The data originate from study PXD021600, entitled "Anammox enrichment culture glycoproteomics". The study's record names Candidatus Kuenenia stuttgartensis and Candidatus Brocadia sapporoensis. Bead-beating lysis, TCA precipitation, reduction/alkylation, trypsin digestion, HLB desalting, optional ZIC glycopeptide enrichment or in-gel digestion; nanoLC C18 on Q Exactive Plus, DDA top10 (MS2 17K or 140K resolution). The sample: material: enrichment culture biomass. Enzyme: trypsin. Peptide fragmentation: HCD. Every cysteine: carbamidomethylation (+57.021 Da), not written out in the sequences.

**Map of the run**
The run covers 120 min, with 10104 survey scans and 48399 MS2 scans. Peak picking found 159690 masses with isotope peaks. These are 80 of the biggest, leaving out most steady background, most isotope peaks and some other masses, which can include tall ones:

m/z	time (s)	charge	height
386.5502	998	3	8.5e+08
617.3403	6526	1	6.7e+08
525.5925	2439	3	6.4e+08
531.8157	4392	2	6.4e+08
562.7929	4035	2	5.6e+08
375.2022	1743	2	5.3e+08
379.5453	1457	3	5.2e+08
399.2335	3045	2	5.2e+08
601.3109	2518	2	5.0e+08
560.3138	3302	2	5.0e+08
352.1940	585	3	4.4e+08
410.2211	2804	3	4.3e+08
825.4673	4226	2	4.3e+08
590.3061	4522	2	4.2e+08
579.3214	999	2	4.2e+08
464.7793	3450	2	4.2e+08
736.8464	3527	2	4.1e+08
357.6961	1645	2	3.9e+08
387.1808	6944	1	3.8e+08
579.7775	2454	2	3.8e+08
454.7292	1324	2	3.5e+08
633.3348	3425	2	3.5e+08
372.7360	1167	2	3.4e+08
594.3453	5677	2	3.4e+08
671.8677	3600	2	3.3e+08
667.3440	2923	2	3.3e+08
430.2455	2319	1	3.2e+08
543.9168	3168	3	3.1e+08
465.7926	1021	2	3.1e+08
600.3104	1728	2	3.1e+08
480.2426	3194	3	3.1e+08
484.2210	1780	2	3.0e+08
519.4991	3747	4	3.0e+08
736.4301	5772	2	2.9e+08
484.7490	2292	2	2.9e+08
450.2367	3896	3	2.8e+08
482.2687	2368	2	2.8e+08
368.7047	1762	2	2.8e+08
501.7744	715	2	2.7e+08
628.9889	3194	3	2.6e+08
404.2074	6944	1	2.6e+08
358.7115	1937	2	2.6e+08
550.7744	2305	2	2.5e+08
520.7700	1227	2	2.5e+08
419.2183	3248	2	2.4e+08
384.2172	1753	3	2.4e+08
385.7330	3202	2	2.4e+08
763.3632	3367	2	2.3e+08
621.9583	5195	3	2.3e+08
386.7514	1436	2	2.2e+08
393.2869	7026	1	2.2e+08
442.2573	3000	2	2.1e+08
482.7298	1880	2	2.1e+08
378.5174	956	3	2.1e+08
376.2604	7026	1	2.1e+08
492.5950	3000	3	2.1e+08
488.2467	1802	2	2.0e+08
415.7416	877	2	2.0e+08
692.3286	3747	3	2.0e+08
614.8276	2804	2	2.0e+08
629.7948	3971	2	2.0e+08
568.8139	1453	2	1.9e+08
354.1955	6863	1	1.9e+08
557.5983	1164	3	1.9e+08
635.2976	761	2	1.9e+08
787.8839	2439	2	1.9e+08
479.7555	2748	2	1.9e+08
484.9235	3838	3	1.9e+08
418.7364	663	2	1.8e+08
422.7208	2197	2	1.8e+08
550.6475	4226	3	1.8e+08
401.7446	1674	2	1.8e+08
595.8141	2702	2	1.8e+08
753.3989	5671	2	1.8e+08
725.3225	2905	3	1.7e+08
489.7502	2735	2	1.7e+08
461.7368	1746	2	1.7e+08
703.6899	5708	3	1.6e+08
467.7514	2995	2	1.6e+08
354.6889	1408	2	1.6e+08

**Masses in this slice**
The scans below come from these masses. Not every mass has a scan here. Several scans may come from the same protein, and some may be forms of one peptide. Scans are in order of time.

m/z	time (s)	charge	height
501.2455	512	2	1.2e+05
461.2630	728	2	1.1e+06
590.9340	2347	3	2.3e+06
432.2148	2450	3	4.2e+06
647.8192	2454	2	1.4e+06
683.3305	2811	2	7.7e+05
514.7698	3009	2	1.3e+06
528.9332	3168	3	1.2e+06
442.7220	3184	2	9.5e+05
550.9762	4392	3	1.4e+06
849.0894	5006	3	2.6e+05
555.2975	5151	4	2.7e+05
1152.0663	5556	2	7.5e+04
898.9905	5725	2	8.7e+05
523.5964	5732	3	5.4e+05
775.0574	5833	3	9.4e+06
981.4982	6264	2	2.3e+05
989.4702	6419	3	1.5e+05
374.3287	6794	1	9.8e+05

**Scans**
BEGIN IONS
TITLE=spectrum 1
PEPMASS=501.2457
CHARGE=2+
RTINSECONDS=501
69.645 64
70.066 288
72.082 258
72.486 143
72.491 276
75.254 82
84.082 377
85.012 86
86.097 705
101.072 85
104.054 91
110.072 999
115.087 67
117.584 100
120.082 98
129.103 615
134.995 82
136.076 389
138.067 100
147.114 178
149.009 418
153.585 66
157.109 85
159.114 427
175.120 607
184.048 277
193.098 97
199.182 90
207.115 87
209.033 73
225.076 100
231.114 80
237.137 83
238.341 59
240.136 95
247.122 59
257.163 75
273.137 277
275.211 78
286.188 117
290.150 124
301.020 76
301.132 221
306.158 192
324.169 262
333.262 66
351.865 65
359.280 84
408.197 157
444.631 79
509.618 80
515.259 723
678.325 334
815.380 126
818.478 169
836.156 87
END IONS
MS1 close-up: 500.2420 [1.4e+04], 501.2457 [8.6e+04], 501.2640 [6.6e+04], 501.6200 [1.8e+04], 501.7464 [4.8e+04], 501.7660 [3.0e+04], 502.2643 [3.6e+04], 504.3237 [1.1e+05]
Peptide matches: {"SVHYPQDR": 0.95}
From: Putative membrane protein (KsCSTR_25970, Q1Q762, Kuenenia stuttgartiensis)
Fragment ions:
175.120 y1
290.150 y2
515.259 y4
678.325 y5
815.380 y6
408.197 y6^2
324.169 b3
157.109 y1-18
306.158 b3-18
159.114 a2
237.137 internal VH
273.137 internal HY-28
301.132 internal HY
70.066 immonium P
72.082 immonium V
101.072 immonium Q
110.072 immonium H
136.076 immonium Y

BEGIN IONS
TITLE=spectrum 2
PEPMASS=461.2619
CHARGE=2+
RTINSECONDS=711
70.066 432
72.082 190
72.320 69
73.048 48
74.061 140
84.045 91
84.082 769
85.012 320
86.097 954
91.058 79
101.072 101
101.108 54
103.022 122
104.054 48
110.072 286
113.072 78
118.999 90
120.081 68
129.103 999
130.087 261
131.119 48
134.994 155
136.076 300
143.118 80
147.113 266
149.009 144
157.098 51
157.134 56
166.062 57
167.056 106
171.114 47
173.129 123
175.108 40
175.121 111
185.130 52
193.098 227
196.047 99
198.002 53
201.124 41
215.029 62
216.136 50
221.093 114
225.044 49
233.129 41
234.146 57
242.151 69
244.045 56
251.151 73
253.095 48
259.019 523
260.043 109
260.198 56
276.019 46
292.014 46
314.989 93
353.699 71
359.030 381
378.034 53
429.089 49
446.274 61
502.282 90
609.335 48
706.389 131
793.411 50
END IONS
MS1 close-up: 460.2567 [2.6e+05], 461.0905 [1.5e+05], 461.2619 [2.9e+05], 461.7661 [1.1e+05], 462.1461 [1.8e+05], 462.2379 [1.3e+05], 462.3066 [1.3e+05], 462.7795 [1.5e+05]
Peptide matches: {"KSPYASIR": 0.80, "other": 0.20}
From: Radical SAM core domain-containing protein (kustc0661, Q1PVZ8, Kuenenia stuttgartiensis), if the peptide is right
Fragment ions:
175.121 y1
446.274 y4
609.335 y5
706.389 y6
353.699 y6^2
793.411 y7
216.136 b2
101.108 a1
70.066 immonium P
84.082 immonium K-17
86.097 immonium L/I
136.076 immonium Y

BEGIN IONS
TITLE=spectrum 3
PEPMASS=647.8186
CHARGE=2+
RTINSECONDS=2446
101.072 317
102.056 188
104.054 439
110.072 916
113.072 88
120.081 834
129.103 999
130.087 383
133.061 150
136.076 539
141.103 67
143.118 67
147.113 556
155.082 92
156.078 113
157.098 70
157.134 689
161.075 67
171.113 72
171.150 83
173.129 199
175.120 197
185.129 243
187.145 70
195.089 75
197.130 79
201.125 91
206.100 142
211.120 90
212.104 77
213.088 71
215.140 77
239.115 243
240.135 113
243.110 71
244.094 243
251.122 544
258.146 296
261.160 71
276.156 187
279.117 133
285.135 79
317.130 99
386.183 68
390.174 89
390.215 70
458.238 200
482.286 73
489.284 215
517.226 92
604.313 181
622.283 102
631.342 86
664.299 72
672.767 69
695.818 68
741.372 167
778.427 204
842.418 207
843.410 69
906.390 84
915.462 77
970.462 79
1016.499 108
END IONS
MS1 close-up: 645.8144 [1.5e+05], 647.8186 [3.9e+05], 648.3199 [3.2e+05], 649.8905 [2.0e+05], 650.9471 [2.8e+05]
Peptide matches: {"MFTHFNQIEK": 0.99}
From: Putative membrane protein (KsCSTR_25970, Q1Q762, Kuenenia stuttgartiensis)
Fragment ions:
147.113 y1
276.156 y2
631.342 y5
915.462 y7
458.238 y7^2
1016.499 y8
279.117 b2
517.226 b4
664.299 b5
906.390 b7
129.103 y1-18
130.087 y1-17
258.146 y2-18
251.122 a2
386.183 internal FTH
101.072 immonium Q
102.056 immonium E
104.054 immonium M
110.072 immonium H
120.081 immonium F

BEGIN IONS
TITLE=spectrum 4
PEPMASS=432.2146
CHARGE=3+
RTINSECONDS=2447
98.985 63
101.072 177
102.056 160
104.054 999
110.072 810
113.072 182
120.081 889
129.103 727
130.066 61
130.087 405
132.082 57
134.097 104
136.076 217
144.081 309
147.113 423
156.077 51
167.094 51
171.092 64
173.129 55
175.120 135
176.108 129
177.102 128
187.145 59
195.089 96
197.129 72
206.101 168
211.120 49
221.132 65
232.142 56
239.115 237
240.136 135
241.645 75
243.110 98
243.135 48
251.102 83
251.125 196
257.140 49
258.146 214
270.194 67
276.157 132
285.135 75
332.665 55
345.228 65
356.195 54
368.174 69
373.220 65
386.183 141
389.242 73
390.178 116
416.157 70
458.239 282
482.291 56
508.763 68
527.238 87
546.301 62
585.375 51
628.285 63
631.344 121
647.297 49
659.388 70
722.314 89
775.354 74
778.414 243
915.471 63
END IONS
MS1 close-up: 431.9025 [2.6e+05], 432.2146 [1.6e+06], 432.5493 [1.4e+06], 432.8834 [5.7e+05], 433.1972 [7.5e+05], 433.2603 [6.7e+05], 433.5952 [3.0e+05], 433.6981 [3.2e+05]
The same neutral mass as scan 3, in a different charge state and at about the same time. Recurring here: that scan's y1, y2, y5, y7 and y7^2.
Peptide matches: {"MFTHFNQIEK": 0.99}
From: Putative membrane protein (KsCSTR_25970, Q1Q762, Kuenenia stuttgartiensis)
Fragment ions:
147.113 y1
276.157 y2
389.242 y3
631.344 y5
778.414 y6
915.471 y7
458.239 y7^2
508.763 y8^2
129.103 y1-18
130.087 y1-17
258.146 y2-18
251.125 a2
211.120 internal TH-28
239.115 internal TH
243.110 internal NQ
243.135 internal IE
257.140 internal HF-28
285.135 internal HF
356.195 internal NQI
368.174 internal FTH-18
386.183 internal FTH
390.178 internal FNQ
527.238 internal HFNQ
101.072 immonium Q
102.056 immonium E
104.054 immonium M
110.072 immonium H
120.081 immonium F

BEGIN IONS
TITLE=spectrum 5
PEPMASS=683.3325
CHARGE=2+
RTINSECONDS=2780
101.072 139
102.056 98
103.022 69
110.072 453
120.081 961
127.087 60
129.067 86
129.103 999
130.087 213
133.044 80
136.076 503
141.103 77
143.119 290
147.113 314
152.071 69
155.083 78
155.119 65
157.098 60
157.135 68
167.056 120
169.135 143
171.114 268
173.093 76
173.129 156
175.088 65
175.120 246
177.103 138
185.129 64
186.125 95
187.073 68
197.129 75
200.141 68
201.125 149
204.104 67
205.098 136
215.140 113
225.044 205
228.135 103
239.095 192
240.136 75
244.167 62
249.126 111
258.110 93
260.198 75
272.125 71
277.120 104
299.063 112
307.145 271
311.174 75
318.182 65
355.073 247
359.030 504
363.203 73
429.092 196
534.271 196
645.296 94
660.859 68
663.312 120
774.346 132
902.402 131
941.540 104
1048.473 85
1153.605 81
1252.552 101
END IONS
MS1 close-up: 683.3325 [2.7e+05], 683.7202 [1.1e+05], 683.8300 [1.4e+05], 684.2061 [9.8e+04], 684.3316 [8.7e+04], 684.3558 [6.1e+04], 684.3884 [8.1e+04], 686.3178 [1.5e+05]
Peptide matches: {"IGFEQQEGGLCK": 0.99}
From: phospholipase D (pld_1, Q1Q2C3, Kuenenia stuttgartiensis)
Fragment ions:
147.113 y1
307.145 y2
534.271 y5
663.312 y6
1048.473 y9
1252.552 y11
171.114 b2
318.182 b3
129.103 y1-18
130.087 y1-17
645.296 y6-18
774.346 y7-17
902.402 y8-17
143.119 a2
228.135 internal GGL
101.072 immonium Q
102.056 immonium E
120.081 immonium F
133.044 immonium C(cam)

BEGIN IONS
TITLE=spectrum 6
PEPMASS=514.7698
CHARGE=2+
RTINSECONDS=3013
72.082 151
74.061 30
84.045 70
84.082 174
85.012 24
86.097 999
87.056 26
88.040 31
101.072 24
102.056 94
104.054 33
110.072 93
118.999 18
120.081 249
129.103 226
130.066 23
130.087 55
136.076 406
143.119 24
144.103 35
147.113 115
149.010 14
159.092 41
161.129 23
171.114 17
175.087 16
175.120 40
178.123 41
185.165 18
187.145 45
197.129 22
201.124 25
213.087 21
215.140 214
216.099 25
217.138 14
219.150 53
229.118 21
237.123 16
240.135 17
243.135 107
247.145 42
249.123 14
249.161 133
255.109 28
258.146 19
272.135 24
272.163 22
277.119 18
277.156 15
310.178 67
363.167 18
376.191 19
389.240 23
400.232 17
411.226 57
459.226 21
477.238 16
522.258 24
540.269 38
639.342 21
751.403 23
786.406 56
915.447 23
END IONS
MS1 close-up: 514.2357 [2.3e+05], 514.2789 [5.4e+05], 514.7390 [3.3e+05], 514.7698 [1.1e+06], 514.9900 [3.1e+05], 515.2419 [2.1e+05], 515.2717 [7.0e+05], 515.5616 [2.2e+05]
Peptide matches: {"IEFVETYK": 0.99}
From: Putative membrane protein (KsCSTR_25970, Q1Q762, Kuenenia stuttgartiensis)
Fragment ions:
147.113 y1
310.178 y2
411.226 y3
540.269 y4
639.342 y5
786.406 y6
915.447 y7
243.135 b2
129.103 y1-18
130.087 y1-17
522.258 y4-18
215.140 a2
201.124 internal VE-28
219.150 internal FV-28
229.118 internal VE
247.145 internal FV
249.123 internal EF-28
277.119 internal EF
376.191 internal EFV
477.238 internal FVET
72.082 immonium V
74.061 immonium T
84.045 immonium E-18
84.082 immonium K-17
86.097 immonium L/I
102.056 immonium E
120.081 immonium F
136.076 immonium Y

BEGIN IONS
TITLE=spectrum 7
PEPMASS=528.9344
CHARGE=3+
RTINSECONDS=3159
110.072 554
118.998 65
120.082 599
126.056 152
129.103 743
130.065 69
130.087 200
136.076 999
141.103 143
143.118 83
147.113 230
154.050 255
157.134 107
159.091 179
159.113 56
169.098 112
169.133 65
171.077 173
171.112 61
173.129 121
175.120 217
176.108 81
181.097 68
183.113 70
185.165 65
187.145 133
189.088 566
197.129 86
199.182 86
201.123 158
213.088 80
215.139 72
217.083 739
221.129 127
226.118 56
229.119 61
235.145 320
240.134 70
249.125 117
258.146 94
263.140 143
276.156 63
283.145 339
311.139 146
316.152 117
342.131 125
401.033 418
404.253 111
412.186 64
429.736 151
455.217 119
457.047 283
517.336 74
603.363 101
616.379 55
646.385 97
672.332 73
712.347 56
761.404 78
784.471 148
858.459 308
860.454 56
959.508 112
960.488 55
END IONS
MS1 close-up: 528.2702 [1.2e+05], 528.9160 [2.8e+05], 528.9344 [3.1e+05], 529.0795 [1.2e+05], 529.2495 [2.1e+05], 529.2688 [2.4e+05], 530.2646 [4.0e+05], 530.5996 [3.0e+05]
Peptide matches: {"SEVYFTPDEIKEK": 0.99}
From: phospholipase D (pld_1, Q1Q2C3, Kuenenia stuttgartiensis)
Fragment ions:
147.113 y1
276.156 y2
404.253 y3
517.336 y4
646.385 y5
761.404 y6
858.459 y7
429.736 y7^2
959.508 y8
217.083 b2
316.152 b3
129.103 y1-18
130.087 y1-17
258.146 y2-18
189.088 a2
342.131 internal PDE
412.186 internal YFT
455.217 internal PDEI
120.082 immonium F
136.076 immonium Y

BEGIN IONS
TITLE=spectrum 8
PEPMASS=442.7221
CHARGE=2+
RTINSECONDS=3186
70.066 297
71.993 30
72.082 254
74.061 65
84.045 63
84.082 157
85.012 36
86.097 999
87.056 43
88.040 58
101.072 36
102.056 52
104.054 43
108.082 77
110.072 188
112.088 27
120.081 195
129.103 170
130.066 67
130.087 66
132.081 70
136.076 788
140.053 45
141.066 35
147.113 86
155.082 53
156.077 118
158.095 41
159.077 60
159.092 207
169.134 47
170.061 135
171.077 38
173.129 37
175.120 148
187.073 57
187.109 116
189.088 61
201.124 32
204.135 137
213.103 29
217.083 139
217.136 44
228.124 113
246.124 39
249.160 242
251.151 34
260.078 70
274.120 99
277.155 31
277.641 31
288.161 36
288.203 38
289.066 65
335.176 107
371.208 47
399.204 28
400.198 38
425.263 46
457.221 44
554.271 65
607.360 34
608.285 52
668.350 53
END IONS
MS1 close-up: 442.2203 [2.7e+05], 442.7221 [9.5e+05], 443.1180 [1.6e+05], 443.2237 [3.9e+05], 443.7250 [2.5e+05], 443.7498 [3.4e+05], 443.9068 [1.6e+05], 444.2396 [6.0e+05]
Peptide matches: {"YLSWMGK": 0.35, "other": 0.65}
From: phospholipase D (pld_1, Q1Q2C3, Kuenenia stuttgartiensis), if the peptide is right
Fragment ions:
147.113 y1
204.135 y2
335.176 y3
608.285 y5
277.155 b2
129.103 y1-18
130.087 y1-17
187.109 y2-17
249.160 a2
173.129 internal LS-28
201.124 internal LS
246.124 internal SW-28
274.120 internal SW
84.082 immonium K-17
86.097 immonium L/I
104.054 immonium M
136.076 immonium Y
159.092 immonium W

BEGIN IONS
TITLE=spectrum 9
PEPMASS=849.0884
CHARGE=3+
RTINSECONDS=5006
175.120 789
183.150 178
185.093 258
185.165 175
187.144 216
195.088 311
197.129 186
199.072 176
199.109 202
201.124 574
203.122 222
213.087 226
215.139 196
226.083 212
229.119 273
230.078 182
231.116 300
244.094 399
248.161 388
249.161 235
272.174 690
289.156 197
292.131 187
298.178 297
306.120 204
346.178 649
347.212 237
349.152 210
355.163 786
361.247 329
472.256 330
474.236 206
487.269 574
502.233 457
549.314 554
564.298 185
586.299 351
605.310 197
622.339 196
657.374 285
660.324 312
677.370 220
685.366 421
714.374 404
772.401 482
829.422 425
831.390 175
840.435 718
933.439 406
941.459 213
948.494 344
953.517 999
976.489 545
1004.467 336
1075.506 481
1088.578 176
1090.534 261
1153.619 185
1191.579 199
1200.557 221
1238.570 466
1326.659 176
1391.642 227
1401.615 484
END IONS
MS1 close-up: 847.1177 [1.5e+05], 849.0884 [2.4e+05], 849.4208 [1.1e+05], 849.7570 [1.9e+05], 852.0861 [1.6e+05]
Peptide matches: {"SRIDNVSGFNEGDTVIYQGMLTK picked at isotope +1": 0.99}
From: phospholipase D (pld_1, Q1Q2C3, Kuenenia stuttgartiensis)
Fragment ions:
248.161 y2
361.247 y3
549.314 y5
677.370 y6
840.435 y7
953.517 y8
472.256 b4
586.299 b5
685.366 b6
772.401 b7
829.422 b8
976.489 b9
1090.534 b10
1391.642 b13
657.374 a6
948.494 a9
292.131 internal SGF
349.152 internal YQG

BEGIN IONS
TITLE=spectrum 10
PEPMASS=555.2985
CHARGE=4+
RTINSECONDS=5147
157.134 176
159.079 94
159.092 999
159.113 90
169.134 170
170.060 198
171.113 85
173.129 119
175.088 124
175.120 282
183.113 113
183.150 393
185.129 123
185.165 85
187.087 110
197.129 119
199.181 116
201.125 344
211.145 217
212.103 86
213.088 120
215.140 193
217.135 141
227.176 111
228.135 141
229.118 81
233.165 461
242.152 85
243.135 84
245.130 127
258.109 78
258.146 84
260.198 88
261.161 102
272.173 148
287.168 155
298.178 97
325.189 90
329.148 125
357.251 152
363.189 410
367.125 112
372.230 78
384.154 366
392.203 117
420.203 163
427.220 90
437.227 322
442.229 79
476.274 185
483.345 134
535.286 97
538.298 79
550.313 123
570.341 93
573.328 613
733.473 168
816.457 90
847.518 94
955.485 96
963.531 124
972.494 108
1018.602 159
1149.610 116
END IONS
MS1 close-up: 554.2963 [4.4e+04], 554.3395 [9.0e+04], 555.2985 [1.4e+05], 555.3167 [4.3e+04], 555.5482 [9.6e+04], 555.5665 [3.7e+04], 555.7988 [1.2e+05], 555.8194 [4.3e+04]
Peptide matches: {"KKDISPFFWPN[+0.9840]GNLPISEK": 0.65, "KKDISPFFWPNGN[+0.9840]LPISEK": 0.25}
From: Putative membrane protein (KsCSTR_25970, Q1Q762, Kuenenia stuttgartiensis)
Fragment ions for the first candidate:
363.189 y3
476.274 y4
573.328 y5
287.168 y5^2
972.494 y9
535.286 y10^2
372.230 b3
816.457 b7
963.531 b8
1149.610 b9
258.146 y2-18
955.485 y9-17
298.178 internal ISP
325.189 internal NLP
384.154 internal PN[+0.9840]GN
427.220 internal PISE
159.092 immonium W

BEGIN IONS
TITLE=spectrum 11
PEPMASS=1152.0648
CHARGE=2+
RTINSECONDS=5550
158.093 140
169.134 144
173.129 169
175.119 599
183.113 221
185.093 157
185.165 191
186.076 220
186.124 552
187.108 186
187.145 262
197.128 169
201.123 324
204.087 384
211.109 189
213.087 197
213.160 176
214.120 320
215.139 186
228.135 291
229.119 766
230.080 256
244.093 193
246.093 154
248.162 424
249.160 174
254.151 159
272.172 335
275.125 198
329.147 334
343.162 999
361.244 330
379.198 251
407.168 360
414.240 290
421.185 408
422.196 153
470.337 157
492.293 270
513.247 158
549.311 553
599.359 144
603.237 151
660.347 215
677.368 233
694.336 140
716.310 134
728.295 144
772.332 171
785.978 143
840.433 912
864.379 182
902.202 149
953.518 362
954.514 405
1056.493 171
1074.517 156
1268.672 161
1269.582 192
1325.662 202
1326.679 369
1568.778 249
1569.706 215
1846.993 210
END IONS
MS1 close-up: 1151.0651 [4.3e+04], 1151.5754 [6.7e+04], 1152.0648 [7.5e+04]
Peptide matches: {"IDNVSGFNEGDTVIYQGMLTK picked at isotope +2": 0.99}
From: phospholipase D (pld_1, Q1Q2C3, Kuenenia stuttgartiensis)
Fragment ions:
248.162 y2
361.244 y3
492.293 y4
549.311 y5
677.368 y6
840.433 y7
953.518 y8
1268.672 y11
1325.662 y12
1568.778 y14
229.119 b2
343.162 b3
660.347 y6-17
211.109 b2-18
201.123 a2
329.147 internal DNV
954.514 y8 isotope

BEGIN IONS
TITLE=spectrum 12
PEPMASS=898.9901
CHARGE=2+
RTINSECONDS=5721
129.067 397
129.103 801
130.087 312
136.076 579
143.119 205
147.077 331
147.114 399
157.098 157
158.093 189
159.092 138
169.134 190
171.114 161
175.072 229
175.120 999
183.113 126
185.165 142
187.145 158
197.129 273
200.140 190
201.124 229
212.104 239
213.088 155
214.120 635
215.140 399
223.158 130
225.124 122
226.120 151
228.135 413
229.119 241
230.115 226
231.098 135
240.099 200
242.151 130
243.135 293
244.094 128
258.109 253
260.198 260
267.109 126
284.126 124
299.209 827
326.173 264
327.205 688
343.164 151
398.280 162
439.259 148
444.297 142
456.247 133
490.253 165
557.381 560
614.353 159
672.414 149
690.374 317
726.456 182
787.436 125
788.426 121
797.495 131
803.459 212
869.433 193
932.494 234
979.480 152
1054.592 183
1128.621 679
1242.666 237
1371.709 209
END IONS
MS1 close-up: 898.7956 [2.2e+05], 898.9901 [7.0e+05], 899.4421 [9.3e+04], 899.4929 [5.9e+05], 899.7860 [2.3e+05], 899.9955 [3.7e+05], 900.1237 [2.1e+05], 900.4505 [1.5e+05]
Peptide matches: {"VGGLVENPVELSLDDIK": 0.99}
From: Putative membrane protein (KsCSTR_25970, Q1Q762, Kuenenia stuttgartiensis)
Fragment ions:
147.114 y1
260.198 y2
490.253 y4
690.374 y6
803.459 y7
932.494 y8
1128.621 y10
1242.666 y11
1371.709 y12
157.098 b2
214.120 b3
327.205 b4
130.087 y1-17
129.103 a2
299.209 a4
228.135 internal GGL
326.173 internal PVE
343.164 internal VEN
439.259 internal PVEL
456.247 internal LVEN

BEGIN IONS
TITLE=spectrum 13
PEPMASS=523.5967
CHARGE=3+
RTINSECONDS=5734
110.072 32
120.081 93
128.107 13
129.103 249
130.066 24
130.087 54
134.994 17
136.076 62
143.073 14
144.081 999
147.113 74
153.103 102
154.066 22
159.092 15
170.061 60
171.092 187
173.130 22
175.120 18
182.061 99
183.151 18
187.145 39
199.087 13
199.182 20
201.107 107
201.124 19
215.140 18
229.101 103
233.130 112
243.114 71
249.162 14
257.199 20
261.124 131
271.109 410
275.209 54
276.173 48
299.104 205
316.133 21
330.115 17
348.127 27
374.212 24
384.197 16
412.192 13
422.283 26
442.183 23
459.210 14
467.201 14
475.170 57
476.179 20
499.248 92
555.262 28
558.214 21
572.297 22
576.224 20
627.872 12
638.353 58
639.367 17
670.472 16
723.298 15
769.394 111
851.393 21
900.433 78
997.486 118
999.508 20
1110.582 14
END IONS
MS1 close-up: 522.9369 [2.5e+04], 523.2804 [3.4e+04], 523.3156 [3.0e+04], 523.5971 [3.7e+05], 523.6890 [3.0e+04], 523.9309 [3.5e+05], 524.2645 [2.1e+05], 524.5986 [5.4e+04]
Peptide matches: no peptide assigned

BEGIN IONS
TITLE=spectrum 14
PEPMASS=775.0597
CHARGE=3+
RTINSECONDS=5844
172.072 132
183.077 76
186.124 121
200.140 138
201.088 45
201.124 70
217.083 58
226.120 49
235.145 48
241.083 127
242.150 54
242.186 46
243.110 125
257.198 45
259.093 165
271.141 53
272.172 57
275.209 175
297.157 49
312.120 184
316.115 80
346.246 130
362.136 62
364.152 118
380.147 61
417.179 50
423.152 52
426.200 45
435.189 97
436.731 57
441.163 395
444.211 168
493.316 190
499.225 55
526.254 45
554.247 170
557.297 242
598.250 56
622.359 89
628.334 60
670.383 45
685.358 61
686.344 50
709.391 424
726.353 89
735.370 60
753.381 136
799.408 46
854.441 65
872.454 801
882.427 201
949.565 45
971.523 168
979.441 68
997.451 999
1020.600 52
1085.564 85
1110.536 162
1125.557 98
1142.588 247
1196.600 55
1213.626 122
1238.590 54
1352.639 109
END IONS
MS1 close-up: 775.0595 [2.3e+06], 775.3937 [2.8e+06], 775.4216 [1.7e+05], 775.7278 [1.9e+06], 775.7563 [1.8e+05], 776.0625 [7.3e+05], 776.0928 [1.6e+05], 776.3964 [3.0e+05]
Peptide matches: {"AAGMPEFEEAIDRLM[+15.9949]AGLEKK picked at isotope +1": 0.25, "IKENAEVVGSDEVFFDGDPVR picked at isotope +1": 0.15, "other": 0.60}
Fragment ions for the first candidate:
275.209 y2
257.198 y2-18

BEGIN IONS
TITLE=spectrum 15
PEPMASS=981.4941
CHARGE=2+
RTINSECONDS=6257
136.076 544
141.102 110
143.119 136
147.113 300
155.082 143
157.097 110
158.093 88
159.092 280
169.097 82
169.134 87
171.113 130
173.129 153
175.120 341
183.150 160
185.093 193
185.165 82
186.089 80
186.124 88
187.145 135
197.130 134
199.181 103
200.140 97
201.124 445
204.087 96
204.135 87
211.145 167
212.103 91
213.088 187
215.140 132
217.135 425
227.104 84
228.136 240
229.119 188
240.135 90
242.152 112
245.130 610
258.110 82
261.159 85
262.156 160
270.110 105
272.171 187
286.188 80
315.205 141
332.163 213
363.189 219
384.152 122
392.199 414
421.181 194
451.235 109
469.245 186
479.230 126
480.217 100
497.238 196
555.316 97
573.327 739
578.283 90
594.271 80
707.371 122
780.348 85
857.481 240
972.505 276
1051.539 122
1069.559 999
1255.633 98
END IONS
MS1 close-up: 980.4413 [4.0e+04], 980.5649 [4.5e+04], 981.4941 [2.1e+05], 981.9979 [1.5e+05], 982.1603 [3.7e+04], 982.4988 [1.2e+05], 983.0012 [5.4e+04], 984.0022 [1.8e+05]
Peptide matches: {"DISPFFWPN[+0.9840]GNLPISEK": 0.98}
From: Putative membrane protein (KsCSTR_25970, Q1Q762, Kuenenia stuttgartiensis)
Fragment ions:
147.113 y1
363.189 y3
573.327 y5
857.481 y8
972.505 y9
1069.559 y10
1255.633 y11
229.119 b2
555.316 y5-18
1051.539 y10-18
201.124 a2
270.110 internal PN[+0.9840]G
332.163 internal SPF
384.152 internal PN[+0.9840]GN
392.199 internal PFF
479.230 internal SPFF
497.238 internal PN[+0.9840]GNL
578.283 internal PFFW
159.092 immonium W

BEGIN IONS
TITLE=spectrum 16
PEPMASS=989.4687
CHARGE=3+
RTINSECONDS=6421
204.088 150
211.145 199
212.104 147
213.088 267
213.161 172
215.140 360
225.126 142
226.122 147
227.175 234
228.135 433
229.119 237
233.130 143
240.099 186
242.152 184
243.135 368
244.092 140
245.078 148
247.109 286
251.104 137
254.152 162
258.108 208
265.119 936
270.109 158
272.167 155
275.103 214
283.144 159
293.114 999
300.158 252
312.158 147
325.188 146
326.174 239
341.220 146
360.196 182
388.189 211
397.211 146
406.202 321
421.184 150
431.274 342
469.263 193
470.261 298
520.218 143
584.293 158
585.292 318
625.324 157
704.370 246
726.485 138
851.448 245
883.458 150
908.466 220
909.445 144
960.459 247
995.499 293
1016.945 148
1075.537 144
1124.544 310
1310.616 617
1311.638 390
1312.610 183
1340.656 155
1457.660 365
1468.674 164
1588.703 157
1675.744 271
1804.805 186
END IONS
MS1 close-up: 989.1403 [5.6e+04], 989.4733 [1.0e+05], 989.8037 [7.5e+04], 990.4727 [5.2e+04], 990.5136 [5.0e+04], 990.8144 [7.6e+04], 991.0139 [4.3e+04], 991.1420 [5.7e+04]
Peptide matches: {"EYIIETLADLESMFGEESGFSADQKR picked at isotope +1": 0.99}
From: phospholipase D (pld_1, Q1Q2C3, Kuenenia stuttgartiensis)
Fragment ions:
431.274 y3
704.370 y6
851.448 y7
908.466 y8
995.499 y9
1124.544 y10
1310.616 y12
1457.660 y13
1588.703 y14
1675.744 y15
1804.805 y16
1016.945 y18^2
293.114 b2
406.202 b3
275.103 b2-18
388.189 b3-18
265.119 a2
300.158 internal LAD

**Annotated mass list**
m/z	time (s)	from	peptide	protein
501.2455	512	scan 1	SVHYPQDR	Putative membrane protein (Q1Q762)
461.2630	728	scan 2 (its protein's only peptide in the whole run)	KSPYASIR (uncertain)	Radical SAM core domain-containing protein (Q1PVZ8), if the peptide is right (rests on one peptide)
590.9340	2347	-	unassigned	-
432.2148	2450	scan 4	MFTHFNQIEK	Putative membrane protein (Q1Q762)
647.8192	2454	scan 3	MFTHFNQIEK	Putative membrane protein (Q1Q762)
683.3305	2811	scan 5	IGFEQQEGGLCK	phospholipase D (Q1Q2C3)
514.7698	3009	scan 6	IEFVETYK	Putative membrane protein (Q1Q762)
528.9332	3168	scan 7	SEVYFTPDEIKEK	phospholipase D (Q1Q2C3)
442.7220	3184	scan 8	YLSWMGK (only a guess)	phospholipase D (Q1Q2C3), if the peptide is right
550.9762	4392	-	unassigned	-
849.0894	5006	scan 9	SRIDNVSGFNEGDTVIYQGMLTK picked at isotope +1	phospholipase D (Q1Q2C3)
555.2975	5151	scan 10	KKDISPFFWPN[+0.9840]GNLPISEK (uncertain)	Putative membrane protein (Q1Q762)
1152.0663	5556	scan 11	IDNVSGFNEGDTVIYQGMLTK picked at isotope +2	phospholipase D (Q1Q2C3)
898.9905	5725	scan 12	VGGLVENPVELSLDDIK	Putative membrane protein (Q1Q762)
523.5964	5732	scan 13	unassigned	-
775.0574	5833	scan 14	AAGMPEFEEAIDRLM[+15.9949]AGLEKK picked at isotope +1 (only a guess)	-
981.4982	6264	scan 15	DISPFFWPN[+0.9840]GNLPISEK	Putative membrane protein (Q1Q762)
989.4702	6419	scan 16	EYIIETLADLESMFGEESGFSADQKR picked at isotope +1	phospholipase D (Q1Q2C3)
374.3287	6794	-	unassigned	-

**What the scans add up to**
- Scans 1, 3, 4, 6, 10, 12 and 15: 6 peptides of Putative membrane protein (KsCSTR_25970, Q1Q762, Kuenenia stuttgartiensis). These scans cover residues 1-18, 367-385, 401-417 and 527-534 of its 556 residues.
- Scans 5, 7, 9, 11 and 16: 5 peptides of phospholipase D (pld_1, Q1Q2C3, Kuenenia stuttgartiensis). These scans cover residues 25-37, 356-381, 411-422 and 430-452 of its 471 residues. Scan 8 may belong here too.